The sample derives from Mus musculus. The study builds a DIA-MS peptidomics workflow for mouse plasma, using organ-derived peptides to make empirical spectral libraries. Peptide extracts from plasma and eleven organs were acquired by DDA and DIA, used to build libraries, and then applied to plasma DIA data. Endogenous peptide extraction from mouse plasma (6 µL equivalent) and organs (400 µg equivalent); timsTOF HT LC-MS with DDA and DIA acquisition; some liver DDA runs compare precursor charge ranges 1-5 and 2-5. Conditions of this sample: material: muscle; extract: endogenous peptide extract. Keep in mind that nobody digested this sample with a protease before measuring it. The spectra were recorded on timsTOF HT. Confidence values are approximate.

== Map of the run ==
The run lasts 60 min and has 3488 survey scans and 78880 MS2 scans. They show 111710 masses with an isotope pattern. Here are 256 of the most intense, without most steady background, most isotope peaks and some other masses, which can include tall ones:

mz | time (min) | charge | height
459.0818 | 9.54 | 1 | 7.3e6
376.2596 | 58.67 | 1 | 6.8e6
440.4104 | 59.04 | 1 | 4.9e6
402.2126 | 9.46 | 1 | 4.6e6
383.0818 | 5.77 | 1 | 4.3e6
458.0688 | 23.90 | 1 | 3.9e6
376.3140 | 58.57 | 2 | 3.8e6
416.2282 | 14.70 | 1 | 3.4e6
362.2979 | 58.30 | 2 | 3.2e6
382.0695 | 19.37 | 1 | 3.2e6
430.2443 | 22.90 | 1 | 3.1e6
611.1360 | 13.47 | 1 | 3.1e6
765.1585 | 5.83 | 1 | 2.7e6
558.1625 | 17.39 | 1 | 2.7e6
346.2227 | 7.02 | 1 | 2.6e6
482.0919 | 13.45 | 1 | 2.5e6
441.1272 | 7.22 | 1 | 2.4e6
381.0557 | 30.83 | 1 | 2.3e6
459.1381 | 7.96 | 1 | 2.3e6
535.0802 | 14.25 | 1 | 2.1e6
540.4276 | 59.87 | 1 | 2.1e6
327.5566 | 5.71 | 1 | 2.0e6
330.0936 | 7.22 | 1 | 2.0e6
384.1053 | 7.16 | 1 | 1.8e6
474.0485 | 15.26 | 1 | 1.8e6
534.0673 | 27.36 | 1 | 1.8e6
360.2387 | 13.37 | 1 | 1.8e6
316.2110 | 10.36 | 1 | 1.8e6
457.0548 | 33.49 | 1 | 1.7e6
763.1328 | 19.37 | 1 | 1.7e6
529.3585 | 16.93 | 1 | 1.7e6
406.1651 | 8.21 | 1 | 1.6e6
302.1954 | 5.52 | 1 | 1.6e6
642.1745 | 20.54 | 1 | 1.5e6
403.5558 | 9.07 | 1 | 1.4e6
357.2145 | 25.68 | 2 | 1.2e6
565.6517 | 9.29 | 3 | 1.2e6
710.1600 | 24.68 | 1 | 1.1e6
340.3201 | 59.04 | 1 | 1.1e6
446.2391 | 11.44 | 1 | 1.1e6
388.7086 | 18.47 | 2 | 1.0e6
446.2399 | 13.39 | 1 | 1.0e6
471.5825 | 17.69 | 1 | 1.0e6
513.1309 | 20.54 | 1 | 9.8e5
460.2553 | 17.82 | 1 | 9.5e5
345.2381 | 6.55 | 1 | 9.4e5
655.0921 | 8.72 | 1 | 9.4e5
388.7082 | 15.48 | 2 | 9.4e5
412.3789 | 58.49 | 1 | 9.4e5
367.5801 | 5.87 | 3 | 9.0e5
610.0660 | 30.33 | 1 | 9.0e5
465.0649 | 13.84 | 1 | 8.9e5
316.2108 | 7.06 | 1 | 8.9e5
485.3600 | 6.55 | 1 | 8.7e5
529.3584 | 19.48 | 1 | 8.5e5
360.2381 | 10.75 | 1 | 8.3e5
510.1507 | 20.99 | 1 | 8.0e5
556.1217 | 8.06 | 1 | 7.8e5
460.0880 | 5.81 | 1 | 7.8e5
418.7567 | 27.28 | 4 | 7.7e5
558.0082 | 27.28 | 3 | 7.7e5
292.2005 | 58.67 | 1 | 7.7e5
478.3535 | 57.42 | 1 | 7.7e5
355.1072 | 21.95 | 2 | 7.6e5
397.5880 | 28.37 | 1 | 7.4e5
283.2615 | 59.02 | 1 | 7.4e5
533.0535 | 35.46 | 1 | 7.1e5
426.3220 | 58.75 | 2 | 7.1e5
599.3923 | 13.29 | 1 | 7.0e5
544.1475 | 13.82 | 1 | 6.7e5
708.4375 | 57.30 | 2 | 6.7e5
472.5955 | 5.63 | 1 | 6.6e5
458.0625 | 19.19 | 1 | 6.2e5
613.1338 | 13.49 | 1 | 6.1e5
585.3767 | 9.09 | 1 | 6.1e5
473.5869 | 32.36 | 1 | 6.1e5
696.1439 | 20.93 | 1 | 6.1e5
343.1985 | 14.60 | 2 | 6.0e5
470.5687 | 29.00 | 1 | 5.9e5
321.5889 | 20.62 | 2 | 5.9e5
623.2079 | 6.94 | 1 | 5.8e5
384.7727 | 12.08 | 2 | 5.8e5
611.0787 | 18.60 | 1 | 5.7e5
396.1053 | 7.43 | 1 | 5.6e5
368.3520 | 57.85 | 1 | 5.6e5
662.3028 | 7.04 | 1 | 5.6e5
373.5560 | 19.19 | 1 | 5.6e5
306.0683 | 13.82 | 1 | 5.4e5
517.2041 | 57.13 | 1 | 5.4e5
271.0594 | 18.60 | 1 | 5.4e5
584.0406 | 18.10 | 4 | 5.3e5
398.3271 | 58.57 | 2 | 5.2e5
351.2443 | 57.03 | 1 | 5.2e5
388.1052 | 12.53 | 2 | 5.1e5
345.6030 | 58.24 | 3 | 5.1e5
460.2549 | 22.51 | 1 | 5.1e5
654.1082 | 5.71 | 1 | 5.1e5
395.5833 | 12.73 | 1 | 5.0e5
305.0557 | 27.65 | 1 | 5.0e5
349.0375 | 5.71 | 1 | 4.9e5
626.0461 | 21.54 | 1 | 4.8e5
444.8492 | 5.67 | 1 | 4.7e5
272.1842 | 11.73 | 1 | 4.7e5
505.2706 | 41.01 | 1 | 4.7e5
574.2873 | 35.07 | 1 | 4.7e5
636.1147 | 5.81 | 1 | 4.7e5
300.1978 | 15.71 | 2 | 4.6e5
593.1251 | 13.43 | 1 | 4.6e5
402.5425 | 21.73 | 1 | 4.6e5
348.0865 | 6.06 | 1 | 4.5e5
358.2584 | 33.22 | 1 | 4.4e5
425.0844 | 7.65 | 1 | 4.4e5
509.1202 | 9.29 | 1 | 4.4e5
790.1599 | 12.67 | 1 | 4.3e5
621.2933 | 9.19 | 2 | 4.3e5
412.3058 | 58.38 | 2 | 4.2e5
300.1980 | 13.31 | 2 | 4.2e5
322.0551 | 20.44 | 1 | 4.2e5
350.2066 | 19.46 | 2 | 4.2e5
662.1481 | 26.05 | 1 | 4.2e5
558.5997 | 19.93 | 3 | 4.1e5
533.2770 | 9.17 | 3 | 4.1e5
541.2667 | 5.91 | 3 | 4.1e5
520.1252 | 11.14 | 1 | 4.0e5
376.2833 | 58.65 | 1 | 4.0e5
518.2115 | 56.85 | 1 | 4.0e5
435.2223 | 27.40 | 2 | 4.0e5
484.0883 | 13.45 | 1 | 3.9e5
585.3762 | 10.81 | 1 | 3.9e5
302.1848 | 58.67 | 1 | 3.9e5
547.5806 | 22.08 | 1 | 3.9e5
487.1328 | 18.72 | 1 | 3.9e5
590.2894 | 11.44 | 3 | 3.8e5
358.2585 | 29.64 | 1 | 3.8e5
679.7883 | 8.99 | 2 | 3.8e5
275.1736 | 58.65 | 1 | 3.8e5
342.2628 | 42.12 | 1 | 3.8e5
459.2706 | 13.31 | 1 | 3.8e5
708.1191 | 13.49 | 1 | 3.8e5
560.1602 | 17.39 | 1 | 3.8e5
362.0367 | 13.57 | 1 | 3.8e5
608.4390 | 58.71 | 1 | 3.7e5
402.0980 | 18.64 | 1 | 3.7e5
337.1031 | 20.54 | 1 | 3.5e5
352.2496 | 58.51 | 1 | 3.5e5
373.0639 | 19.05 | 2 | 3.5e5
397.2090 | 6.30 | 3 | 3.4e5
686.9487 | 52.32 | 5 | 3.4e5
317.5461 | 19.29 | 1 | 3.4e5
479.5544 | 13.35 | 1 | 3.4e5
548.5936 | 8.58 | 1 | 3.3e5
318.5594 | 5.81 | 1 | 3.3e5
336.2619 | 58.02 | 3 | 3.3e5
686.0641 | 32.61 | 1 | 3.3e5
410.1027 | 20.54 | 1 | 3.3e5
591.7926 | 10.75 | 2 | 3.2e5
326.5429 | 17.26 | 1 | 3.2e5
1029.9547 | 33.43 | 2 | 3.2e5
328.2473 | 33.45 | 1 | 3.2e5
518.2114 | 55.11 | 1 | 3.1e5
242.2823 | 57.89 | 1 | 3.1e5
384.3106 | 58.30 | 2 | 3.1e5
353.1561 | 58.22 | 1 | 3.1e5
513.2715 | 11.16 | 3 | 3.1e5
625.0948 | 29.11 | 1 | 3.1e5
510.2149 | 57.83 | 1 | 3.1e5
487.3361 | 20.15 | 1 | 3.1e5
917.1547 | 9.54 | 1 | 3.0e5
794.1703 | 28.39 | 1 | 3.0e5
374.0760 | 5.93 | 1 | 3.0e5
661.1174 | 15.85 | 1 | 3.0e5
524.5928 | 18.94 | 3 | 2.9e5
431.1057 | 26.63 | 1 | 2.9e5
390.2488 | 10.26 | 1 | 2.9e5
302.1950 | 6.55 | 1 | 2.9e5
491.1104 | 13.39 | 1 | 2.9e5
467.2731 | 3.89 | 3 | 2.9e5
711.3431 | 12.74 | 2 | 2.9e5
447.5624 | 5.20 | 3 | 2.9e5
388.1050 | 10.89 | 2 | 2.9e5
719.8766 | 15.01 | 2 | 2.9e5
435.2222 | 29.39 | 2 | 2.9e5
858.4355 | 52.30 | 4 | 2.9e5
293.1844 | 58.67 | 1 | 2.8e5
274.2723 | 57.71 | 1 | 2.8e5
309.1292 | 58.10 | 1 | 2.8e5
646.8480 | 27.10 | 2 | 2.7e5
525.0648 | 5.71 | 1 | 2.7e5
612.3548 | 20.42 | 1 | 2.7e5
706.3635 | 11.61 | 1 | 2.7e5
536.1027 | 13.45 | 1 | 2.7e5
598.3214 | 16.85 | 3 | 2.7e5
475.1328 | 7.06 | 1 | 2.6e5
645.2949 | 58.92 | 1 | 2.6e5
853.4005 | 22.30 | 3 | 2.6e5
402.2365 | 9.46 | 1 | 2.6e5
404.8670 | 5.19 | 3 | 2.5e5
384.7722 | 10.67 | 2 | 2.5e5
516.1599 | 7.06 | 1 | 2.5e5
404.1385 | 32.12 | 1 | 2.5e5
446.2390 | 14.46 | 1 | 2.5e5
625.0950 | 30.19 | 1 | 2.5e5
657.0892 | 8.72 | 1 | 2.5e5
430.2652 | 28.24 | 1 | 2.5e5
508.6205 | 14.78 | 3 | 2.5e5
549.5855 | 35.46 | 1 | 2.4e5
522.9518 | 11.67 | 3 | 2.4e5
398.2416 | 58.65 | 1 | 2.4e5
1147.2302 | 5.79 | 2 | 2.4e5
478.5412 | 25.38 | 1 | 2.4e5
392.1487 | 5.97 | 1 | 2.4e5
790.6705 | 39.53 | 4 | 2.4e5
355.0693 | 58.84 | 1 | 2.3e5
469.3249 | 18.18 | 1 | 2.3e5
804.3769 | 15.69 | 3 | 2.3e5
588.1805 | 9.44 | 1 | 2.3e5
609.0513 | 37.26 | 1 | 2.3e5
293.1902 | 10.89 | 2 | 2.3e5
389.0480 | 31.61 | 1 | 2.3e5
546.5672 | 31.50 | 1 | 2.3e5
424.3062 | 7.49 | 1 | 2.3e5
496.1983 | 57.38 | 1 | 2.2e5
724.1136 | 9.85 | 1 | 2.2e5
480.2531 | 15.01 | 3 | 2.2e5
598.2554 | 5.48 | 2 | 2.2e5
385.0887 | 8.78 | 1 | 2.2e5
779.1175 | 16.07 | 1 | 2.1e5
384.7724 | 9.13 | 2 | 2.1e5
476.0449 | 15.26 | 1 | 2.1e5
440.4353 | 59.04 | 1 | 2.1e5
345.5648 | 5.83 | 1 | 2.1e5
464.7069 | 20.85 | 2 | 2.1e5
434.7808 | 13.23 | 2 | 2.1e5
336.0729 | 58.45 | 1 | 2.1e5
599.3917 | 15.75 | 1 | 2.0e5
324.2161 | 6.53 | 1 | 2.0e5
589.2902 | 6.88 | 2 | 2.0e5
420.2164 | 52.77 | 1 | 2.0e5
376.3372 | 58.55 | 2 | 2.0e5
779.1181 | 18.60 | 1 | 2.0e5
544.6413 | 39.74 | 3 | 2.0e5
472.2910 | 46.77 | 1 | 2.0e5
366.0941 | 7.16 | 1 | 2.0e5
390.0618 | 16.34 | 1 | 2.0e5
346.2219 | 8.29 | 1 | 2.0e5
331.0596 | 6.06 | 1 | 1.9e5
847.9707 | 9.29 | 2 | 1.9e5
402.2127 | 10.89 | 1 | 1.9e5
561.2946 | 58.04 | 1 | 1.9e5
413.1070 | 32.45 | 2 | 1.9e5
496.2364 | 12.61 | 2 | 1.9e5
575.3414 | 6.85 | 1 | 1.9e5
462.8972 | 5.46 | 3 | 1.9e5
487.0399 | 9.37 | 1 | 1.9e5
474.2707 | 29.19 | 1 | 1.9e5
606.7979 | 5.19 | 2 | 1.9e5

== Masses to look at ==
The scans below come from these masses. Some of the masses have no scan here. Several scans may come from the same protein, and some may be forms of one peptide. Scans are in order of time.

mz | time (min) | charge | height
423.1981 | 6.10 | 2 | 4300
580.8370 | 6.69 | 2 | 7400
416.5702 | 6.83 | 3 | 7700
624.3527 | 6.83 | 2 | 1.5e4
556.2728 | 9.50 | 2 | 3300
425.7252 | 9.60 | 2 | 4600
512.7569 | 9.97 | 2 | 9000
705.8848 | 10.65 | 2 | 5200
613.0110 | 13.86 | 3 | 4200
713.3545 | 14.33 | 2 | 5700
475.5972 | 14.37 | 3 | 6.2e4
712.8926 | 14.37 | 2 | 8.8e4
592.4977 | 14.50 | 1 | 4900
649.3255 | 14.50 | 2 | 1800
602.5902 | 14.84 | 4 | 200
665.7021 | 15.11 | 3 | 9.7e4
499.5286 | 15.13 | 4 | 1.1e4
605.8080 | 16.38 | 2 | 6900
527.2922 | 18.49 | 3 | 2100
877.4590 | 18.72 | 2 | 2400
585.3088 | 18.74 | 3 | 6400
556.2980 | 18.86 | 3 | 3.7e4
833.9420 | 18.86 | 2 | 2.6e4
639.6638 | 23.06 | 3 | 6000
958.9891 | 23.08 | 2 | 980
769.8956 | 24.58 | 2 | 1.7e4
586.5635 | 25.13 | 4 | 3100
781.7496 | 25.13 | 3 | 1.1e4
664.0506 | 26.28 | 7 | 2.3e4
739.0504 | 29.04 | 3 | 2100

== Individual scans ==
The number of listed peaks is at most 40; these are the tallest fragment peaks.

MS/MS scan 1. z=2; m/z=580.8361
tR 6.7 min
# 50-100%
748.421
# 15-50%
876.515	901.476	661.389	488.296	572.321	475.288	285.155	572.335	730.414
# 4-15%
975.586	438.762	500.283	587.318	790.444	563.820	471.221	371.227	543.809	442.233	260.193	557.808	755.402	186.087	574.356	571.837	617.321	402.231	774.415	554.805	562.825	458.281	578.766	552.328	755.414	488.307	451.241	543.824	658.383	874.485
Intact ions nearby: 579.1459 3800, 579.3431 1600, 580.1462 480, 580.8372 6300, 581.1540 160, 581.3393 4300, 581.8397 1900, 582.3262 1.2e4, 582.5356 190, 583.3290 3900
Proposed sequence: GQVKSSVSQIK
Estimated confidence: confident, 99%
From: Svs2 protein (Semg1, Q3B802)
Identified fragments: 186.09 [b2]; 285.16 [b3]; 371.23 [y3-NH3]; 438.76 [y8++]; 442.23 [b9-H2O++]; 451.24 [b9++]; 475.29 [y4]; 488.30 [y9++]; 500.28 [b5]; 543.81 [y10-NH3++]; 552.33 [y10++]; 572.32 [precursor-NH3++]; 574.36 [y5]; 587.32 [b6]; 661.39 [y6]; 730.41 [y7-H2O]; 748.42 [y7]; 755.40 [b8-H2O]; 876.52 [y8]; 901.48 [b9]; 975.59 [y9]

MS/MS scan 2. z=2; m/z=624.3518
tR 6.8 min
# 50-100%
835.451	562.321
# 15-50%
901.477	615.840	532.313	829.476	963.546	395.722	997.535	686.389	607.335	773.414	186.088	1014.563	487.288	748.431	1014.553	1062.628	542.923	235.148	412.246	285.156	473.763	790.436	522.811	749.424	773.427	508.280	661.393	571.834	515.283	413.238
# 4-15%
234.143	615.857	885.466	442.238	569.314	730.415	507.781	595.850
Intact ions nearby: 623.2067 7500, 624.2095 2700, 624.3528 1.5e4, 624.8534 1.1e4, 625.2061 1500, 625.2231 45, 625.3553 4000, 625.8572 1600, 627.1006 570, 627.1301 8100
Compared with scan 1, this peptide measures about 87.03 Da heavier. Shared peaks include scan 1's b2, b3 and b9. Moved by the same mass: that scan's y4 to 562.32 (y5 here), y5 to 661.39 (y6 here), y6 to 748.43 (y7 here), y7 to 835.45 (y8 here), y8 to 963.55 (y9 here).
Proposed sequence: GQVKSSVSQIKS
Estimated confidence: confident, 99%
From: Svs2 protein (Semg1, Q3B802)
Identified fragments: 186.09 [b2]; 234.14 [y2]; 285.16 [b3]; 442.24 [b9-H2O++]; 473.76 [y9-NH3++]; 507.78 [b10++]; 508.28 [b10++ 13C]; 522.81 [y10-H2O++]; 562.32 [y5]; 569.31 [b6-H2O]; 571.83 [b11++]; 595.85 [y11++]; 615.84 [precursor-NH3++]; 661.39 [y6]; 686.39 [b7]; 730.42 [y7-H2O]; 748.43 [y7]; 773.41 [b8]; 835.45 [y8]; 901.48 [b9]; 963.55 [y9]; 997.54 [b10-NH3]; 1014.55 [b10]; 1062.63 [y10]

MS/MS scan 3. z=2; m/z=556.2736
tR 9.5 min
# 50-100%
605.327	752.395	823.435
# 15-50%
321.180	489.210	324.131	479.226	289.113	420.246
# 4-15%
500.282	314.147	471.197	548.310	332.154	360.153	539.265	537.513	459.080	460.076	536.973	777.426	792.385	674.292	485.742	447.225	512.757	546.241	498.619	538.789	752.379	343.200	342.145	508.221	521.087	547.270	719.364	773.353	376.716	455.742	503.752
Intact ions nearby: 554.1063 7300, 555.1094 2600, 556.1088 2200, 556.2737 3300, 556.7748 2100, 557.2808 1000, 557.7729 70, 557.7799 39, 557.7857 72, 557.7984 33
Proposed sequence: SGGSAFGQVKSS
Estimated confidence: confident, 99%
From: Svs2 protein (Semg1, Q3B802)
Identified fragments: 289.11 [b4]; 321.18 [y3]; 332.15 [a5]; 342.15 [b5-H2O]; 360.15 [b5]; 420.25 [y4]; 447.23 [y9-NH3++]; 489.21 [b6-H2O]; 503.75 [b11++]; 512.76 [y11++]; 547.27 [precursor-H2O++]; 548.31 [y5]; 605.33 [y6]; 674.29 [b8-H2O]; 752.40 [y7]; 773.35 [b9-H2O]; 823.44 [y8]

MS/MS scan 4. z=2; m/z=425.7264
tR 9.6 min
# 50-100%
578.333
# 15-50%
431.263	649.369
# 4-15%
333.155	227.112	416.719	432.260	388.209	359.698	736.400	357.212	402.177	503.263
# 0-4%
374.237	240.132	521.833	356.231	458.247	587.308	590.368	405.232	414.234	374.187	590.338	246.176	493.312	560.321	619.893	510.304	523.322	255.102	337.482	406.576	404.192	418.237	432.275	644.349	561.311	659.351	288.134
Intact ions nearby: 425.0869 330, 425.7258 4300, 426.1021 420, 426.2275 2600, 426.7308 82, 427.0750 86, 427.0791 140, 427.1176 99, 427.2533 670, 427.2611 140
Proposed sequence: GGSAFGQVK
Estimated confidence: confident, 98%
From: Svs2 protein (Semg1, Q3B802)
Identified fragments: 333.16 [internal-FGQ]; 356.23 [y3-H2O]; 357.21 [y3-NH3]; 359.70 [y7-H2O++]; 374.24 [y3]; 388.21 [y8-H2O++]; 402.18 [b5-H2O]; 404.19 [internal-AFGQ]; 414.23 [y4-NH3]; 416.72 [precursor-H2O++]; 431.26 [y4]; 561.31 [y5-NH3]; 578.33 [y5]; 649.37 [y6]; 736.40 [y7]

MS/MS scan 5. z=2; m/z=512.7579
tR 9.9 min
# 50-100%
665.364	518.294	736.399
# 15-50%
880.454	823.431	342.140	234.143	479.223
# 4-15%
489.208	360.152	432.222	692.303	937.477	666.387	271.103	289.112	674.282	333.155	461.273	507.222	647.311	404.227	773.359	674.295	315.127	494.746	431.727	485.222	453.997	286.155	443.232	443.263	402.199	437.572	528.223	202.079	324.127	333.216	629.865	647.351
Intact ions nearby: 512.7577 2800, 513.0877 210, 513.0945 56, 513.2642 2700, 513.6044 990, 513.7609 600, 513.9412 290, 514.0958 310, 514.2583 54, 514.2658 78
Against scan 3, this peptide measures about 87.03 Da lighter. Shared peaks include that scan's b4 and b5. Moved by the same mass: scan 3's y3 to 234.14 (y2 here), y4 to 333.22 (y3 here), y5 to 461.27 (y4 here), y6 to 518.29 (y5 here), y7 to 665.36 (y6 here).
Proposed sequence: SGGSAFGQVKS
Estimated confidence: confident, 99%
From: Svs2 protein (Semg1, Q3B802)
Identified fragments: 202.08 [b3]; 234.14 [y2]; 271.10 [b4-H2O]; 289.11 [b4]; 333.16 [internal-FGQ]; 333.22 [y3]; 342.14 [b5-H2O]; 360.15 [b5]; 431.73 [y9-H2O++]; 432.22 [y9-NH3++]; 443.26 [y4-H2O]; 461.27 [y4]; 479.22 [a6]; 489.21 [b6-H2O]; 507.22 [b6]; 518.29 [y5]; 647.35 [y6-H2O]; 665.36 [y6]; 674.30 [b8-H2O]; 692.30 [b8]; 736.40 [y7]; 773.36 [b9-H2O]; 823.43 [y8]; 880.45 [y9]; 937.48 [y10]

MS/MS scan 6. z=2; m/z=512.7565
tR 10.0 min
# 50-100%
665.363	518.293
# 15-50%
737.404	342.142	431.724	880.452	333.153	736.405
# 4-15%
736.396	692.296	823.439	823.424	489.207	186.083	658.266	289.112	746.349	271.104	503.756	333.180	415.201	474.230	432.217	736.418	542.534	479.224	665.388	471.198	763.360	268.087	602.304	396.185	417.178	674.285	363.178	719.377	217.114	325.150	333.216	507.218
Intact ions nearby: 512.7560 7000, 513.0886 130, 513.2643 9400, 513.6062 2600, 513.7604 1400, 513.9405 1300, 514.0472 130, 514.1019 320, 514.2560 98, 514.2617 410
Same precursor as scan 5 and at about the same time. Shared peaks include scan 5's b6, b8, y3, y5, y6, y7, y8 and y9.
Proposed sequence: SGGSAFGQVKS
Estimated confidence: confident, 99%
From: Svs2 protein (Semg1, Q3B802)
Identified fragments: 271.10 [b4-H2O]; 289.11 [b4]; 333.15 [internal-FGQ]; 333.18 [y6++]; 333.22 [y3]; 342.14 [b5-H2O]; 431.72 [y9-H2O++]; 432.22 [y9-NH3++]; 479.22 [a6]; 489.21 [b6-H2O]; 503.76 [precursor-H2O++]; 507.22 [b6]; 518.29 [y5]; 665.36 [y6]; 674.29 [b8-H2O]; 692.30 [b8]; 719.38 [y7-NH3]; 736.40 [y7]; 823.42 [y8]; 880.45 [y9]

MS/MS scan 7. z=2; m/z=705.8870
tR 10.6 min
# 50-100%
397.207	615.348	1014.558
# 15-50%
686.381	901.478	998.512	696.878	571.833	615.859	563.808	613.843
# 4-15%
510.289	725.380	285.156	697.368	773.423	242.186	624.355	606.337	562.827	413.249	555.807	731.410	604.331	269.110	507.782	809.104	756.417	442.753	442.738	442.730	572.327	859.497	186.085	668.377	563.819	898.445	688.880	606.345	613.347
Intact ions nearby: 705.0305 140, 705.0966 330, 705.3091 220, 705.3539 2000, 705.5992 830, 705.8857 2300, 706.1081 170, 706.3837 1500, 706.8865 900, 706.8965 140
Compared with scan 2, the neutral mass is about 163.07 Da heavier. Shared peaks include that scan's b2, b3, b7, b8, b9, b10, b10++ and b11++. Shifted by that mass: that scan's y2 to 397.21 (y3 here), y5 to 725.38 (y6 here), y8 to 998.51 (y9 here).
Proposed sequence: GQVKSSVSQIKSY
Estimated confidence: confident, 99%
From: Svs2 protein (Semg1, Q3B802)
Identified fragments: 186.09 [b2]; 242.19 [internal-IK]; 269.11 [y2]; 285.16 [b3]; 397.21 [y3]; 413.25 [b4]; 442.73 [b9-NH3++]; 507.78 [b10++]; 510.29 [y4]; 562.83 [b11-H2O++]; 563.81 [y10++]; 571.83 [b11++]; 604.33 [y11-H2O++]; 606.34 [b12-H2O++]; 613.35 [y11++]; 615.35 [b12++]; 668.38 [b7-H2O]; 686.38 [b7]; 696.88 [precursor-H2O++]; 697.37 [precursor-NH3++]; 725.38 [y6]; 773.42 [b8]; 901.48 [b9]; 998.51 [y9]; 1014.56 [b10]

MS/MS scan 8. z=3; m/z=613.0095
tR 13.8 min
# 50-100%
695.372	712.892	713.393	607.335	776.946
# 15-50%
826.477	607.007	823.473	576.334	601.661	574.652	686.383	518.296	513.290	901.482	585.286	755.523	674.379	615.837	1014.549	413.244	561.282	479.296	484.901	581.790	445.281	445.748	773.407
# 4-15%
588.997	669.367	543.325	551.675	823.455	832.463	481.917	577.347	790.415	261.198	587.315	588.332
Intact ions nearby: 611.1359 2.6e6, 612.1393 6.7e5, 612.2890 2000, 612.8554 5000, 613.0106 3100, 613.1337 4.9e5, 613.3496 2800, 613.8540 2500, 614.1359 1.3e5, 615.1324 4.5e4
Against scan 7, this peptide measures about 426.25 Da heavier. The peaks in common include scan 7's b4, b7, b8, b9 and b10. Shifted by that mass, divided by the ion's charge: scan 7's y2 to 695.37 (y6 here), y3 to 823.47 (y7 here), y10++ to 776.95 (y14++ here), y11++ to 826.48 (y15++ here).
Proposed sequence: GQVKSSVSQIKSYGQLK
Estimated confidence: confident, 99%
From: Svs2 protein (Semg1, Q3B802)
Identified fragments: 413.24 [b4]; 445.28 [y4]; 518.30 [y14+++]; 576.33 [y10++]; 587.32 [b6]; 607.01 [precursor-H2O+++]; 607.34 [precursor-NH3+++]; 669.37 [y12++]; 686.38 [b7]; 695.37 [y6]; 712.89 [y13++]; 713.39 [y13++ 13C]; 773.41 [b8]; 776.95 [y14++]; 823.47 [y7]; 826.48 [y15++]; 901.48 [b9]; 1014.55 [b10]

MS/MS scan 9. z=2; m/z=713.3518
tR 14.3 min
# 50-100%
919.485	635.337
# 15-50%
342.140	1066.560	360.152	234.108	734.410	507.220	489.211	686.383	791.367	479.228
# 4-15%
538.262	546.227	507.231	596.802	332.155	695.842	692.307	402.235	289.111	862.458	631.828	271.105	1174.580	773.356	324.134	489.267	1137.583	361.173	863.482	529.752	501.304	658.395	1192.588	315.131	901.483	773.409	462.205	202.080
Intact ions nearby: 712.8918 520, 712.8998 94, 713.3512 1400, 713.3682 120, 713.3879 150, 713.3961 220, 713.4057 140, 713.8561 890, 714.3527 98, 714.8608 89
Compared with scan 3, this peptide measures about 314.16 Da heavier. Shared peaks include scan 3's b4 and b5. Shifted by that mass: that scan's y3 to 635.34 (y6 here), y4 to 734.41 (y7 here), y5 to 862.46 (y8 here), y6 to 919.49 (y9 here), y7 to 1066.56 (y10 here).
Proposed sequence: SGGSAFGQVKSSVSQ
Estimated confidence: confident, 99%
From: Svs2 protein (Semg1, Q3B802)
Identified fragments: 202.08 [b3]; 234.11 [y2]; 271.11 [b4-H2O]; 289.11 [b4]; 332.16 [a5]; 342.14 [b5-H2O]; 360.15 [b5]; 361.17 [internal-SSVS]; 402.24 [internal-VKSS]; 479.23 [a6]; 489.21 [b6-H2O]; 507.22 [b6]; 507.23 [y5]; 538.26 [b12-H2O++]; 546.23 [b7-H2O]; 596.80 [b13++]; 635.34 [y6]; 692.31 [b8]; 734.41 [y7]; 773.36 [b9-H2O]; 791.37 [b9]; 862.46 [y8]; 901.48 [y9-H2O]; 919.49 [y9]; 1066.56 [y10]; 1137.58 [y11]; 1174.58 [b13-H2O]; 1192.59 [b13]

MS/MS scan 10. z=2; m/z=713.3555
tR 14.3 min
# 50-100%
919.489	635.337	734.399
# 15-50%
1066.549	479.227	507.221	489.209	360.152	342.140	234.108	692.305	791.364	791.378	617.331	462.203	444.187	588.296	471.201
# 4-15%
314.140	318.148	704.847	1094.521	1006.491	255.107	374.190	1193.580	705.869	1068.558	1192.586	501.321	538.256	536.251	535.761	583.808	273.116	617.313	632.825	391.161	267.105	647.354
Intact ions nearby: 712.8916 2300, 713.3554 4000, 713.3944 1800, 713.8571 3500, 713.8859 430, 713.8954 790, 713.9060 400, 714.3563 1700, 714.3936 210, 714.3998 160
The same precursor as scan 9 and at about the same time. The peaks in common include scan 9's b8, b9, b13, y2, y6, y7, y9 and y10.
Proposed sequence: SGGSAFGQVKSSVSQ
Estimated confidence: probable, 90%
From: Svs2 protein (Semg1, Q3B802)
Identified fragments: 234.11 [y2]; 342.14 [b5-H2O]; 360.15 [b5]; 479.23 [a6]; 489.21 [b6-H2O]; 507.22 [b6]; 538.26 [b12-H2O++]; 588.30 [b13-NH3++]; 617.33 [y6-H2O]; 635.34 [y6]; 692.31 [b8]; 704.85 [precursor-NH3++]; 734.40 [y7]; 791.36 [b9]; 919.49 [y9]; 1006.49 [b11]; 1066.55 [y10]; 1192.59 [b13]; 1193.58 [b13 13C]

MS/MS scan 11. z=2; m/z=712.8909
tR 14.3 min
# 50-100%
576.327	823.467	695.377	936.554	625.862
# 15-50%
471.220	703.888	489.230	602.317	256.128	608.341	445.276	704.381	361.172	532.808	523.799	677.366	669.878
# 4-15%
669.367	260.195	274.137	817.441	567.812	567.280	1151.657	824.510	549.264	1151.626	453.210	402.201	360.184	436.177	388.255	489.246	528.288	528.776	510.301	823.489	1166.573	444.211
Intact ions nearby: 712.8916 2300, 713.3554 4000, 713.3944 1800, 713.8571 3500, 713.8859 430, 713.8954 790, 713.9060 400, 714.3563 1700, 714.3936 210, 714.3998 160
Compared with scan 8, the neutral mass is about 412.24 Da lighter. Shared peaks include that scan's y4, y6, y7, y10++ and y12++. Moved by the same mass: scan 8's b7 to 274.14 (b3 here), b8 to 361.17 (b4 here), b9 to 489.23 (b5 here), b10 to 602.32 (b6 here).
Proposed sequence: SSVSQIKSYGQLK
Estimated confidence: confident, 99%
From: Svs2 protein (Semg1, Q3B802)
Identified fragments: 256.13 [b3-H2O]; 260.20 [y2]; 274.14 [b3]; 361.17 [b4]; 388.26 [y3]; 402.20 [internal-SVSQ]; 445.28 [y4]; 471.22 [b5-H2O]; 489.23 [b5]; 523.80 [y9-H2O++]; 532.81 [y9++]; 567.81 [y10-NH3++]; 576.33 [y10++]; 602.32 [b6]; 608.34 [y5]; 625.86 [y11++]; 669.37 [y12++]; 677.37 [y6-H2O]; 695.38 [y6]; 703.89 [precursor-H2O++]; 704.38 [precursor-NH3++]; 817.44 [b8]; 823.47 [y7]; 936.55 [y8]; 1151.66 [y10]

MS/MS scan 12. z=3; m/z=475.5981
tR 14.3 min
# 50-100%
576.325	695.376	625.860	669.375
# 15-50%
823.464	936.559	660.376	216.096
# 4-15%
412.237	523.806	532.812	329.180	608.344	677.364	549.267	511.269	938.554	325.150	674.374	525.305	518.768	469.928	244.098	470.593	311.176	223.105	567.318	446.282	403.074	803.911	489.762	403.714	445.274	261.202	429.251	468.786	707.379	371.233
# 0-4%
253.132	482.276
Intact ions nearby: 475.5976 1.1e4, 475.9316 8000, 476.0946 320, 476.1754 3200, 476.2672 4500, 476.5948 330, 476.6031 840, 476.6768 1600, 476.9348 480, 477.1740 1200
Same neutral mass as scan 11, in a different charge state and at about the same time. The peaks in common include that scan's y5, y6, y7, y8, y9++, y10++, y11++ and y12++.
Proposed sequence: SSVSQIKSYGQLK
Estimated confidence: confident, 99%
From: Svs2 protein (Semg1, Q3B802)
Identified fragments: 329.18 [internal-SQI]; 371.23 [y3-NH3]; 412.24 [y7++]; 445.27 [y4]; 468.79 [y8++]; 469.93 [precursor-NH3+++]; 523.81 [y9-H2O++]; 532.81 [y9++]; 567.32 [y10-H2O++]; 576.33 [y10++]; 608.34 [y5]; 625.86 [y11++]; 660.38 [y12-H2O++]; 669.38 [y12++]; 677.36 [y6-H2O]; 695.38 [y6]; 823.46 [y7]; 936.56 [y8]

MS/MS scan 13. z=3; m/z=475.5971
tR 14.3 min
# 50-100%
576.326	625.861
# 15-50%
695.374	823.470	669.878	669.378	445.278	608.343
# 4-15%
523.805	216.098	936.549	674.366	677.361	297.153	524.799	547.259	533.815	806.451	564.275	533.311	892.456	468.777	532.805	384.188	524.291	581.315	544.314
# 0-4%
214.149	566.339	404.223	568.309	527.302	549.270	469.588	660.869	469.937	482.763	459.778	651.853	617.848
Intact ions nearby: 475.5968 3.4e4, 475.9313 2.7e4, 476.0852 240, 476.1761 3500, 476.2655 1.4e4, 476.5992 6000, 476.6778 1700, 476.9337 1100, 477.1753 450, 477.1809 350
The same neutral mass as scan 11, at another charge and at about the same time. The peaks in common include that scan's y5, y6, y7, y8, y9++, y10++, y11++ and y12++.
Proposed sequence: SSVSQIKSYGQLK
Estimated confidence: confident, 99%
From: Svs2 protein (Semg1, Q3B802)
Identified fragments: 216.10 [internal-SQ]; 445.28 [y4]; 459.78 [y8-H2O++]; 468.78 [y8++]; 523.81 [y9-H2O++]; 524.29 [y9-NH3++]; 532.81 [y9++]; 533.31 [y9++ 13C]; 533.82 [y9++ 13C2]; 576.33 [y10++]; 608.34 [y5]; 625.86 [y11++]; 660.87 [y12-NH3++]; 669.38 [y12++]; 669.88 [y12++ 13C]; 677.36 [y6-H2O]; 695.37 [y6]; 806.45 [y7-NH3]; 823.47 [y7]; 936.55 [y8]

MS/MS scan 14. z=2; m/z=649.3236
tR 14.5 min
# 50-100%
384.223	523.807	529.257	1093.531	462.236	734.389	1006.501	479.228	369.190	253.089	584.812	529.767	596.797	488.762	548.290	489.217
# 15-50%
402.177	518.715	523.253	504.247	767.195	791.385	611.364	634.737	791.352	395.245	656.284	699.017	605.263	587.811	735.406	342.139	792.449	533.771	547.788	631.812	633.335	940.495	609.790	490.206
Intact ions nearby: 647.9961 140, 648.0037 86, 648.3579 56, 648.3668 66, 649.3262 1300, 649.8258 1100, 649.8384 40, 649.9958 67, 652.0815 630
Proposed sequence: SGGSAFGQVKSSVS
Estimated confidence: possible, 60%
From: Svs2 protein (Semg1, Q3B802), if the peptide is right
Identified fragments: 342.14 [b5-H2O]; 489.22 [b6-H2O]; 596.80 [b13++]; 1006.50 [b11]; 1093.53 [b12]

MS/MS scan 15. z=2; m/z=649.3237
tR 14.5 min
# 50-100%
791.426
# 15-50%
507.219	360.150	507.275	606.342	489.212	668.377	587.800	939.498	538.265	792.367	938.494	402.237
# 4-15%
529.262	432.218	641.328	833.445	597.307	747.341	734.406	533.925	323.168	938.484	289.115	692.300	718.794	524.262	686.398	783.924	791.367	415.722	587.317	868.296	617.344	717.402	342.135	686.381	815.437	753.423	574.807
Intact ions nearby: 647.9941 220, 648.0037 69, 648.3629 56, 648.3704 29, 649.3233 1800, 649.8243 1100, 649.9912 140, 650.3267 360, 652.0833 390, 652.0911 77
Relative to scan 9, this peptide measures about 128.06 Da lighter. Recurring here: that scan's b4, b5, b6, b8 and b9. Shifted by that mass: scan 9's y6 to 507.28 (y5 here), y7 to 606.34 (y6 here), y8 to 734.41 (y7 here), y9 to 791.43 (y8 here), y10 to 938.49 (y9 here).
Proposed sequence: SGGSAFGQVKSSVS
Estimated confidence: probable, 90%
From: Svs2 protein (Semg1, Q3B802)
Identified fragments: 289.12 [b4]; 360.15 [b5]; 402.24 [internal-VKSS]; 489.21 [b6-H2O]; 507.22 [b6]; 507.28 [y5]; 538.27 [b12-H2O++]; 587.80 [b13-H2O++]; 606.34 [y6]; 692.30 [b8]; 734.41 [y7]; 791.37 [b9]; 791.43 [y8]; 938.49 [y9]; 939.50 [y9 13C]

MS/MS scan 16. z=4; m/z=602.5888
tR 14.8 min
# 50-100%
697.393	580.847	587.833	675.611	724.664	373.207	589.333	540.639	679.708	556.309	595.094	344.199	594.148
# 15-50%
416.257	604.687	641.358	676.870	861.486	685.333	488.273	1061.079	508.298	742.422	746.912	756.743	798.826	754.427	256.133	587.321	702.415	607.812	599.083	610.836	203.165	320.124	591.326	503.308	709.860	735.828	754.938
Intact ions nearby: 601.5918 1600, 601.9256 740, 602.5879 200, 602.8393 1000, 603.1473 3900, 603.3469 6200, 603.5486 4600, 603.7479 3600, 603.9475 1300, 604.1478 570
Proposed sequence: GQVKSSVSQIKSYGQLKSGGQLK
Estimated confidence: probable, 90%
From: Svs2 protein (Semg1, Q3B802)
Identified fragments: 508.30 [y10++]; 587.32 [b6]; 589.33 [y6]; 697.39 [y13++]; 754.43 [b22+++]; 861.49 [y16++]

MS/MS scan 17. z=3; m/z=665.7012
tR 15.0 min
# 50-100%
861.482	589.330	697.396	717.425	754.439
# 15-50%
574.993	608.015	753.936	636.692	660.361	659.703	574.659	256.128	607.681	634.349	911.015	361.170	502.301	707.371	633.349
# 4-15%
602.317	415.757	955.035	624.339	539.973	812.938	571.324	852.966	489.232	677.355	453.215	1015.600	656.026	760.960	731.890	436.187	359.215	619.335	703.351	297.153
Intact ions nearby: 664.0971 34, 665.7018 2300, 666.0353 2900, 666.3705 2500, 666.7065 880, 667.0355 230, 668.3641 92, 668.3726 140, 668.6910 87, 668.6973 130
Relative to scan 16, the neutral mass is about 412.24 Da lighter. Recurring here: that scan's y6, y13++ and y16++.
Proposed sequence: SSVSQIKSYGQLKSGGQLK
Estimated confidence: confident, 99%
From: Svs2 protein (Semg1, Q3B802)
Identified fragments: 256.13 [b3-H2O]; 359.22 [y7++]; 361.17 [b4]; 415.76 [y8++]; 436.19 [internal-SYGQ]; 489.23 [b5]; 502.30 [y5]; 571.32 [y6-H2O]; 574.66 [y16+++]; 574.99 [y16+++ 13C]; 589.33 [y6]; 602.32 [b6]; 607.68 [y17+++]; 608.02 [y17+++ 13C]; 624.34 [y12-H2O++]; 633.35 [y12++]; 636.69 [y18+++]; 659.70 [precursor-H2O+++]; 697.40 [y13++]; 717.43 [y7]; 753.94 [y14++]; 754.44 [y14++ 13C]; 852.97 [y16-NH3++]; 861.48 [y16++]; 911.02 [y17++]; 1015.60 [y10]

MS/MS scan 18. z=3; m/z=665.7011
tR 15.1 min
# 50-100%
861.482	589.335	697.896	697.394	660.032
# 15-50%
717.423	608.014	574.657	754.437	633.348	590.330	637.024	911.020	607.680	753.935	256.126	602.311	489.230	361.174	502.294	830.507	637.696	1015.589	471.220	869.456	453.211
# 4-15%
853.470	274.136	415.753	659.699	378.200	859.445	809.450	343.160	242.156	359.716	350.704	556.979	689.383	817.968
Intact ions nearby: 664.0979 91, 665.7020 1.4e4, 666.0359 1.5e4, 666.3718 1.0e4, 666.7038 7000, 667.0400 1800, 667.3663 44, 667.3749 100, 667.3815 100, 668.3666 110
Same precursor as scan 17 and at about the same time. The peaks in common include scan 17's y10, y12++, y13++, y14++, y16++, y16+++, y17++ and y17+++.
Proposed sequence: SSVSQIKSYGQLKSGGQLK
Estimated confidence: confident, 99%
From: Svs2 protein (Semg1, Q3B802)
Identified fragments: 256.13 [b3-H2O]; 274.14 [b3]; 343.16 [b4-H2O]; 350.70 [y7-NH3++]; 361.17 [b4]; 415.75 [y8++]; 471.22 [b5-H2O]; 489.23 [b5]; 502.29 [y5]; 574.66 [y16+++]; 589.34 [y6]; 602.31 [b6]; 607.68 [y17+++]; 608.01 [y17+++ 13C]; 633.35 [y12++]; 659.70 [precursor-H2O+++]; 660.03 [precursor-NH3+++]; 697.39 [y13++]; 697.90 [y13++ 13C]; 717.42 [y7]; 753.94 [y14++]; 754.44 [y14++ 13C]; 809.45 [y15-NH3++]; 817.97 [y15++]; 830.51 [y8]; 859.45 [b17-H2O++]; 861.48 [y16++]; 911.02 [y17++]; 1015.59 [y10]

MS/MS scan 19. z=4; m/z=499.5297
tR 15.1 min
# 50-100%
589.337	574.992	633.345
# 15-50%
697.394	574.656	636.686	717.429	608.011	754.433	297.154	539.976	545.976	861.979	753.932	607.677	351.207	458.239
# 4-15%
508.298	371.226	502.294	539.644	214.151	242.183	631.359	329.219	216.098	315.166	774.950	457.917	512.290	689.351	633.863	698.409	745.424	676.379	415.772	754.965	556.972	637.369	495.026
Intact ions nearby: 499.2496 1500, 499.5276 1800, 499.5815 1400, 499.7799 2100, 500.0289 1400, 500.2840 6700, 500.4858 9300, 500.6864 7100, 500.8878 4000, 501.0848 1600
Same neutral mass as scan 17, in a different charge state and at about the same time. The peaks in common include scan 17's y6, y7, y12++, y13++, y14++, y16+++, y17+++ and y18+++.
Proposed sequence: SSVSQIKSYGQLKSGGQLK
Estimated confidence: confident, 99%
From: Svs2 protein (Semg1, Q3B802)
Identified fragments: 216.10 [internal-SQ]; 297.15 [internal-VSQ-H2O]; 315.17 [internal-VSQ]; 329.22 [internal-IKS]; 371.23 [y3-NH3]; 495.03 [precursor-H2O++++]; 502.29 [y5]; 508.30 [y10++]; 574.66 [y16+++]; 574.99 [y16+++ 13C]; 589.34 [y6]; 607.68 [y17+++]; 608.01 [y17+++ 13C]; 633.35 [y12++]; 636.69 [y18+++]; 697.39 [y13++]; 717.43 [y7]; 745.42 [y14-NH3++]; 753.93 [y14++]; 754.43 [y14++ 13C]

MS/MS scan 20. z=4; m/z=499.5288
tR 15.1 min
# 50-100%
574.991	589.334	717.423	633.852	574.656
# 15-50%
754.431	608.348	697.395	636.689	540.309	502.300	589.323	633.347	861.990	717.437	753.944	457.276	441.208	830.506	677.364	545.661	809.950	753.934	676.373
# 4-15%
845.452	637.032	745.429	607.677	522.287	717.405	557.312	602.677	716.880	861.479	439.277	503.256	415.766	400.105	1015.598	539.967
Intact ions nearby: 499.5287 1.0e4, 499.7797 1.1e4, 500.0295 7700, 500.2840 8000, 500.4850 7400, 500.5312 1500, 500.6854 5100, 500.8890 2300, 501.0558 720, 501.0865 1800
Same precursor as scan 19 and at about the same time. Shared peaks include that scan's y6, y7, y12++, y13++, y14++, y16+++, y17+++ and y18+++.
Proposed sequence: SSVSQIKSYGQLKSGGQLK
Estimated confidence: confident, 99%
From: Svs2 protein (Semg1, Q3B802)
Identified fragments: 415.77 [y8++]; 457.28 [internal-SQIK]; 502.30 [y5]; 574.66 [y16+++]; 574.99 [y16+++ 13C]; 589.33 [y6]; 607.68 [y17+++]; 633.35 [y12++]; 636.69 [y18+++]; 697.40 [y13++]; 717.42 [y7]; 745.43 [y14-NH3++]; 753.93 [y14++]; 830.51 [y8]; 861.48 [y16++]; 1015.60 [y10]

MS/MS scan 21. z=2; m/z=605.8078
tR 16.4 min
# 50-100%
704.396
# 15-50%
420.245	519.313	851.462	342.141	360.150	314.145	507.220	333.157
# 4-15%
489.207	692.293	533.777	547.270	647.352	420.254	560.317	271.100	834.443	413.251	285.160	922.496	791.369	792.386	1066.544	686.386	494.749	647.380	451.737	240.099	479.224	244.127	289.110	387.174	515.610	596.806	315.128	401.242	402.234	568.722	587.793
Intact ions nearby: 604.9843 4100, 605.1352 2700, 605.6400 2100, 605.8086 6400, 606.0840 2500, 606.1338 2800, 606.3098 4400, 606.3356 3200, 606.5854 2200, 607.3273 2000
Compared with scan 15, the neutral mass is about 87.03 Da lighter. Shared peaks include scan 15's b4, b5, b6, b8 and b9. Shifted by that mass: scan 15's y5 to 420.25 (y4 here), y6 to 519.31 (y5 here), y7 to 647.38 (y6 here), y8 to 704.40 (y7 here), y9 to 851.46 (y8 here).
Proposed sequence: SGGSAFGQVKSSV
Estimated confidence: confident, 99%
From: Svs2 protein (Semg1, Q3B802)
Identified fragments: 271.10 [b4-H2O]; 289.11 [b4]; 333.16 [internal-FGQ]; 342.14 [b5-H2O]; 360.15 [b5]; 402.23 [y4-H2O]; 413.25 [internal-GQVK]; 420.25 [y4]; 479.22 [a6]; 489.21 [b6-H2O]; 494.75 [b11-H2O++]; 507.22 [b6]; 519.31 [y5]; 533.78 [y11++]; 547.27 [b12++]; 596.81 [precursor-H2O++]; 647.38 [y6]; 686.39 [y7-H2O]; 692.29 [b8]; 704.40 [y7]; 791.37 [b9]; 834.44 [y8-NH3]; 851.46 [y8]; 922.50 [y9]; 1066.54 [y11]

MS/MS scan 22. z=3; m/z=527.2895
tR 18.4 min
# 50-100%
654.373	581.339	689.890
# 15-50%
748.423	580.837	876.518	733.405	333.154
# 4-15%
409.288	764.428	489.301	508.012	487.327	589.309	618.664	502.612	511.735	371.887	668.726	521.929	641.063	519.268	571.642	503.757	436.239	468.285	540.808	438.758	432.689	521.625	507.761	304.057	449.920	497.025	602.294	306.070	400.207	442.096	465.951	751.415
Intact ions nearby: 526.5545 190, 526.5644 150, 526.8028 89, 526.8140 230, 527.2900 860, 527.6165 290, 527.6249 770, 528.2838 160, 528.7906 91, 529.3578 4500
Against scan 1, this peptide measures about 419.19 Da heavier. Shared peaks include that scan's y7, y8 and y8++.
Proposed sequence: GGSAFGQVKSSVSQIK
Estimated confidence: probable, 90%
From: Svs2 protein (Semg1, Q3B802)
Identified fragments: 333.15 [internal-FGQ]; 438.76 [y8++]; 503.76 [b11++]; 580.84 [y11++]; 654.37 [y12++]; 689.89 [y13++]; 733.41 [y14++]; 748.42 [y7]; 876.52 [y8]

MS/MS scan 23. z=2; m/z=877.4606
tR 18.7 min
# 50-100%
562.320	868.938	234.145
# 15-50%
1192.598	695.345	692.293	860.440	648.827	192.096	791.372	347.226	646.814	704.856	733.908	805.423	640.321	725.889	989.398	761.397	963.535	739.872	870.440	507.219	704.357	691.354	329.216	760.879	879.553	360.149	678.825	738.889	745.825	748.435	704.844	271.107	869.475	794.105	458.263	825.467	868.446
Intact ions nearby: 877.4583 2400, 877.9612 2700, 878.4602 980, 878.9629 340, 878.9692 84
Compared with scan 10, this peptide measures about 328.21 Da heavier. The peaks in common include that scan's b5, b6, b8, b9 and b13. Moved by the same mass: that scan's y2 to 562.32 (y5 here), y6 to 963.54 (y9 here).
Proposed sequence: SGGSAFGQVKSSVSQIKS
Estimated confidence: confident, 99%
From: Svs2 protein (Semg1, Q3B802)
Identified fragments: 234.15 [y2]; 271.11 [b4-H2O]; 329.22 [y3-H2O]; 347.23 [y3]; 360.15 [b5]; 458.26 [y4-NH3]; 507.22 [b6]; 562.32 [y5]; 640.32 [b14++]; 692.29 [b8]; 695.35 [b15-H2O++]; 704.36 [b15++]; 704.86 [b15++ 13C]; 748.44 [y7]; 760.88 [b16++]; 791.37 [b9]; 805.42 [y16++]; 868.45 [precursor-H2O++]; 868.94 [precursor-NH3++]; 963.54 [y9]; 1192.60 [b13]

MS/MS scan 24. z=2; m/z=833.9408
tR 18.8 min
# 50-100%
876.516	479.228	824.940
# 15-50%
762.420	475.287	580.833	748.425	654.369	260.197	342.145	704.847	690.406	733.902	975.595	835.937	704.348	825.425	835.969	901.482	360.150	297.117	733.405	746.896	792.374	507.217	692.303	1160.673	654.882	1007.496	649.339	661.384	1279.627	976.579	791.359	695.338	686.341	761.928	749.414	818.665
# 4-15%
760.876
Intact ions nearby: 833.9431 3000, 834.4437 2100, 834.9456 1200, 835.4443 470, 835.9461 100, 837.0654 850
Relative to scan 22, the neutral mass is about 87.02 Da heavier. Shared peaks include that scan's y7, y8, y11++, y12++ and y14++.
Proposed sequence: SGGSAFGQVKSSVSQIK
Estimated confidence: confident, 99%
From: Svs2 protein (Semg1, Q3B802)
Identified fragments: 260.20 [y2]; 342.15 [b5-H2O]; 360.15 [b5]; 475.29 [y4]; 479.23 [a6]; 507.22 [b6]; 580.83 [y11++]; 654.37 [y12++]; 661.38 [y6]; 692.30 [b8]; 695.34 [b15-H2O++]; 704.35 [b15++]; 704.85 [b15++ 13C]; 733.41 [y14++]; 733.90 [y14++ 13C]; 748.43 [y7]; 760.88 [b16++]; 761.93 [y15++]; 791.36 [b9]; 824.94 [precursor-H2O++]; 825.43 [precursor-NH3++]; 876.52 [y8]; 975.60 [y9]; 1160.67 [y11]; 1279.63 [b14]

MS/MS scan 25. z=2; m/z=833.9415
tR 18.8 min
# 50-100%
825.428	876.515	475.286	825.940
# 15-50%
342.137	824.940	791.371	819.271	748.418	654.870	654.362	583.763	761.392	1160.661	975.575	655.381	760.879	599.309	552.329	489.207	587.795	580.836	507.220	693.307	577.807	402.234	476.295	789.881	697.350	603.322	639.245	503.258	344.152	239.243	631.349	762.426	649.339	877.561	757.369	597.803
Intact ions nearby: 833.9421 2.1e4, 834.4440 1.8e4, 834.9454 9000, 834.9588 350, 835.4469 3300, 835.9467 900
Same precursor as scan 24 and at about the same time. The peaks in common include scan 24's b16++, y4, y7, y8, y9, y11, y11++ and y12++.
Proposed sequence: SGGSAFGQVKSSVSQIK
Estimated confidence: confident, 99%
From: Svs2 protein (Semg1, Q3B802)
Identified fragments: 342.14 [b5-H2O]; 402.23 [internal-VKSS]; 475.29 [y4]; 489.21 [b6-H2O]; 507.22 [b6]; 552.33 [y10++]; 580.84 [y11++]; 587.80 [b13-H2O++]; 654.36 [y12++]; 654.87 [y12++ 13C]; 748.42 [y7]; 760.88 [b16++]; 791.37 [b9]; 824.94 [precursor-H2O++]; 825.43 [precursor-NH3++]; 876.52 [y8]; 975.58 [y9]; 1160.66 [y11]

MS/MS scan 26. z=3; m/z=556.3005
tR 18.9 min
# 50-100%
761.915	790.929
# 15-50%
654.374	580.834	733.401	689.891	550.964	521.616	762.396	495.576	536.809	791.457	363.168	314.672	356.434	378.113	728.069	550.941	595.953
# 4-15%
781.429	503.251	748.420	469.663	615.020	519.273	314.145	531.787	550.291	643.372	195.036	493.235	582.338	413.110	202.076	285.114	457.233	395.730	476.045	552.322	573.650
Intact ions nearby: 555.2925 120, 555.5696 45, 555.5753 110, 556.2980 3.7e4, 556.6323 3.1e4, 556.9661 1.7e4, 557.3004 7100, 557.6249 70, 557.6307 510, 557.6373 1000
Same neutral mass as scan 25, at another charge and at about the same time. Shared peaks include scan 25's y7, y10++, y11++ and y12++.
Proposed sequence: SGGSAFGQVKSSVSQIK
Estimated confidence: probable, 90%
From: Svs2 protein (Semg1, Q3B802)
Identified fragments: 363.17 [internal-GSAF]; 550.29 [precursor-H2O+++]; 552.32 [y10++]; 580.83 [y11++]; 643.37 [y6-H2O]; 654.37 [y12++]; 689.89 [y13++]; 733.40 [y14++]; 748.42 [y7]; 761.92 [y15++]; 781.43 [y16-H2O++]

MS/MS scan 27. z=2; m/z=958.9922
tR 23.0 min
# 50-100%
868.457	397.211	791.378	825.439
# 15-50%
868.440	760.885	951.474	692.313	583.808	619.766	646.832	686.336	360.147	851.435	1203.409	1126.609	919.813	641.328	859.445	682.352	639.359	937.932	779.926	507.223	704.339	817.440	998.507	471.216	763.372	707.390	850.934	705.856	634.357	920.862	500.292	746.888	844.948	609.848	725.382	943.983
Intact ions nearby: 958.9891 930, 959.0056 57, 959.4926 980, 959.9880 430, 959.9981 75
Compared with scan 23, the neutral mass is about 163.06 Da heavier. The peaks in common include scan 23's b5, b6, b9 and b16++. Shifted by that mass: scan 23's y2 to 397.21 (y3 here), y5 to 725.38 (y6 here), y9 to 1126.61 (y10 here).
Proposed sequence: SGGSAFGQVKSSVSQIKSY
Estimated confidence: confident, 99%
From: Svs2 protein (Semg1, Q3B802)
Identified fragments: 360.15 [b5]; 397.21 [y3]; 507.22 [b6]; 692.31 [b8]; 704.34 [b15++]; 725.38 [y6]; 760.89 [b16++]; 763.37 [a9]; 791.38 [b9]; 859.45 [b18-H2O++]; 868.46 [b18++]; 998.51 [y9]; 1126.61 [y10]

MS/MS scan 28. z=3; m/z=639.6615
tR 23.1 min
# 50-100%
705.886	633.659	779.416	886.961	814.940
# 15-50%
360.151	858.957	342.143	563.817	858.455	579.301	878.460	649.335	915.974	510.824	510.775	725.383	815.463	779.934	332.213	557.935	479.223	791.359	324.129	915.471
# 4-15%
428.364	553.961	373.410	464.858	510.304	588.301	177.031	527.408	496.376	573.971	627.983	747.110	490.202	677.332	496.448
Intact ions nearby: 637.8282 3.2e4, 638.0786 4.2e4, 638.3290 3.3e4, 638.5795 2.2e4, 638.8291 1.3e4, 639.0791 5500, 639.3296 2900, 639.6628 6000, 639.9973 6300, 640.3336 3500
Same neutral mass as scan 27, at another charge and at about the same time. Recurring here: that scan's b5, b9 and y6.
Proposed sequence: SGGSAFGQVKSSVSQIKSY
Estimated confidence: probable, 90%
From: Svs2 protein (Semg1, Q3B802)
Identified fragments: 342.14 [b5-H2O]; 360.15 [b5]; 563.82 [y10++]; 633.66 [precursor-H2O+++]; 705.89 [y13++]; 725.38 [y6]; 779.42 [y14++]; 791.36 [b9]; 814.94 [y15++]; 858.46 [y16++]; 858.96 [y16++ 13C]; 878.46 [y17-NH3++]; 886.96 [y17++]; 915.47 [y18++]; 915.97 [y18++ 13C]

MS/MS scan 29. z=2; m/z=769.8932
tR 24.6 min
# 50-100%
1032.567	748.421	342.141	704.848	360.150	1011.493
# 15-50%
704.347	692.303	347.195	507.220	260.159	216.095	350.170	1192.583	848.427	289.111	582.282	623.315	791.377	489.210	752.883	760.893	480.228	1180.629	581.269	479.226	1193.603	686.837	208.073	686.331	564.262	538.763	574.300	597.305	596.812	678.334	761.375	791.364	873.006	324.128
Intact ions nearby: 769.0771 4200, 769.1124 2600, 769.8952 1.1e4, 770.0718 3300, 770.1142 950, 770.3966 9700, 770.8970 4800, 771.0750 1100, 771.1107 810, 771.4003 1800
Against scan 10, this peptide measures about 113.08 Da heavier. The peaks in common include scan 10's b5, b6, b8, b9 and b13. Moved by the same mass: that scan's y6 to 748.42 (y7 here), y9 to 1032.57 (y10 here).
Proposed sequence: SGGSAFGQVKSSVSQI
Estimated confidence: confident, 99%
From: Svs2 protein (Semg1, Q3B802)
Identified fragments: 260.16 [y2]; 289.11 [b4]; 342.14 [b5-H2O]; 347.20 [y3]; 360.15 [b5]; 479.23 [a6]; 489.21 [b6-H2O]; 507.22 [b6]; 538.76 [b12-NH3++]; 596.81 [b13++]; 692.30 [b8]; 704.35 [b15++]; 704.85 [b15++ 13C]; 748.42 [y7]; 760.89 [precursor-H2O++]; 761.38 [precursor-NH3++]; 791.36 [b9]; 1032.57 [y10]; 1192.58 [b13]

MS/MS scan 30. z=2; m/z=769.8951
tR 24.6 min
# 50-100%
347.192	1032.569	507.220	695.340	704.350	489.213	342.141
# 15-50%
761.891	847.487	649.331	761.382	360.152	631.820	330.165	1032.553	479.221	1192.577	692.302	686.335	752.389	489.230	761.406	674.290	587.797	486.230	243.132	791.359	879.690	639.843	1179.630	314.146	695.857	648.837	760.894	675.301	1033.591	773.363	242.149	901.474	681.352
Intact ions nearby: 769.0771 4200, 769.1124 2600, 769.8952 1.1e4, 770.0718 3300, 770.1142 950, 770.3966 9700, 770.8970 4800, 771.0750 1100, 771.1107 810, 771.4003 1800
The same precursor as scan 29 and at about the same time. The peaks in common include scan 29's b5, b6, b8, b9, b13, b15++, y3 and y10.
Proposed sequence: SGGSAFGQVKSSVSQI
Estimated confidence: probable, 90%
From: Svs2 protein (Semg1, Q3B802)
Identified fragments: 242.15 [y2-H2O]; 243.13 [y2-NH3]; 330.17 [y3-NH3]; 342.14 [b5-H2O]; 347.19 [y3]; 360.15 [b5]; 479.22 [a6]; 489.21 [b6-H2O]; 507.22 [b6]; 587.80 [b13-H2O++]; 674.29 [b8-H2O]; 692.30 [b8]; 695.34 [b15-H2O++]; 704.35 [b15++]; 760.89 [precursor-H2O++]; 761.38 [precursor-NH3++]; 773.36 [b9-H2O]; 791.36 [b9]; 847.49 [y8]; 1032.57 [y10]; 1179.63 [y11]; 1192.58 [b13]

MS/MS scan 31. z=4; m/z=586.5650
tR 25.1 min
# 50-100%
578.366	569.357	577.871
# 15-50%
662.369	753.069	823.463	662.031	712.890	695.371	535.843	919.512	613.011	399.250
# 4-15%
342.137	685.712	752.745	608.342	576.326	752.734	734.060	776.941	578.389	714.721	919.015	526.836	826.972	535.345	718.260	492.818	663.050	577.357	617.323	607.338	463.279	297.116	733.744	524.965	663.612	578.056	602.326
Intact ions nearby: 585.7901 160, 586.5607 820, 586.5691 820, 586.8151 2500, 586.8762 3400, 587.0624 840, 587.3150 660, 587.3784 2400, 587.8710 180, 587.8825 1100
Against scan 8, the neutral mass is about 506.22 Da heavier. Recurring here: that scan's y6, y7, y10++, y13++ and y14++.
Proposed sequence: SGGSAFGQVKSSVSQIKSYGQLK
Estimated confidence: confident, 99%
From: Svs2 protein (Semg1, Q3B802)
Identified fragments: 342.14 [b5-H2O]; 576.33 [y10++]; 608.34 [y5]; 613.01 [y17+++]; 662.03 [y18+++]; 662.37 [y18+++ 13C]; 685.71 [y19+++]; 695.37 [y6]; 712.89 [y13++]; 714.72 [y20+++]; 752.73 [y22+++]; 753.07 [y22+++ 13C]; 776.94 [y14++]; 823.46 [y7]; 919.02 [y17++]; 919.51 [y8-NH3]

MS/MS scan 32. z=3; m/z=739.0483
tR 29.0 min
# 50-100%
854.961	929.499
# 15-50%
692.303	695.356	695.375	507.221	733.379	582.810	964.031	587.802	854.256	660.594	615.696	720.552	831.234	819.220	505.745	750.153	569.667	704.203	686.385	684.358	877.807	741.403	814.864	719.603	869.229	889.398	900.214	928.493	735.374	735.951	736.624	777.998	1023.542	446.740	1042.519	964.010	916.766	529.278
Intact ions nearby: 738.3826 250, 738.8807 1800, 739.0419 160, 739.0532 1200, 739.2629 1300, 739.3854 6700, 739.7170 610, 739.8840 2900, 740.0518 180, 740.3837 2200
Against scan 27, this peptide measures about 298.15 Da heavier. Recurring here: that scan's b6 and b8. Moved by the same mass: that scan's y3 to 695.38 (y6 here), y6 to 1023.54 (y9 here).
Proposed sequence: SGGSAFGQVKSSVSQIKSYGQL
Estimated confidence: probable, 90%
From: Svs2 protein (Semg1, Q3B802)
Identified fragments: 507.22 [b6]; 587.80 [b13-H2O++]; 692.30 [b8]; 695.38 [y6]; 733.38 [precursor-NH3+++]; 854.96 [y16++]; 928.49 [y17++]; 964.01 [y18++]; 1023.54 [y9]; 1042.52 [b21++]

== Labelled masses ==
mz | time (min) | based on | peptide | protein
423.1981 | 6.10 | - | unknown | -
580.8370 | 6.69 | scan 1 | GQVKSSVSQIK | Semg1
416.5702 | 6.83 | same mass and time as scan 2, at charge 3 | GQVKSSVSQIKS | Semg1
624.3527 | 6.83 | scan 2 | GQVKSSVSQIKS | Semg1
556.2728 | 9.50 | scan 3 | SGGSAFGQVKSS | Semg1
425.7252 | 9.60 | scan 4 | GGSAFGQVK | Semg1
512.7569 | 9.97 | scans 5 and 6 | SGGSAFGQVKS | Semg1
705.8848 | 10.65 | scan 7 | GQVKSSVSQIKSY | Semg1
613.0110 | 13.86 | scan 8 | GQVKSSVSQIKSYGQLK | Semg1
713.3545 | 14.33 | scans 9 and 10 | SGGSAFGQVKSSVSQ | Semg1
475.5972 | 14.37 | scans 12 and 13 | SSVSQIKSYGQLK | Semg1
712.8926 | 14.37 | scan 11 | SSVSQIKSYGQLK | Semg1
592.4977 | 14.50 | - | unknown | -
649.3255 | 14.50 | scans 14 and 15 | SGGSAFGQVKSSVS | Semg1
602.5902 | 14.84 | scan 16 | GQVKSSVSQIKSYGQLKSGGQLK | Semg1
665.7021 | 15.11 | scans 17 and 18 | SSVSQIKSYGQLKSGGQLK | Semg1
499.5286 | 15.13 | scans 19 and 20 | SSVSQIKSYGQLKSGGQLK | Semg1
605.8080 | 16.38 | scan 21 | SGGSAFGQVKSSV | Semg1
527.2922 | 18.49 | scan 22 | GGSAFGQVKSSVSQIK | Semg1
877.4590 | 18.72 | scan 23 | SGGSAFGQVKSSVSQIKS | Semg1
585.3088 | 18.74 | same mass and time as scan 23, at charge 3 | SGGSAFGQVKSSVSQIKS | Semg1
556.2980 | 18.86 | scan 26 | SGGSAFGQVKSSVSQIK | Semg1
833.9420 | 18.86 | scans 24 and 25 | SGGSAFGQVKSSVSQIK | Semg1
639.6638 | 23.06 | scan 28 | SGGSAFGQVKSSVSQIKSY | Semg1
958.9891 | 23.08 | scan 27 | SGGSAFGQVKSSVSQIKSY | Semg1
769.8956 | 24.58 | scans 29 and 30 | SGGSAFGQVKSSVSQI | Semg1
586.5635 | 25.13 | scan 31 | SGGSAFGQVKSSVSQIKSYGQLK | Semg1
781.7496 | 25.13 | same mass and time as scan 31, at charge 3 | SGGSAFGQVKSSVSQIKSYGQLK | Semg1
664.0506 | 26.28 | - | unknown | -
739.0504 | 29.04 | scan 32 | SGGSAFGQVKSSVSQIKSYGQL | Semg1

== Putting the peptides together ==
- Scans 1, 2, 3, 4, 5, 6, 7, 8, 9, 10, 11, 12, 13, 15, 16, 17, 18, 19, 20, 21, 22, 23, 24, 25, 26, 27, 28, 29, 30, 31 and 32: 20 peptides of Svs2 protein (Semg1, Q3B802). These scans cover residues 126-154 of its 409 residues. Scan 14 may belong here too.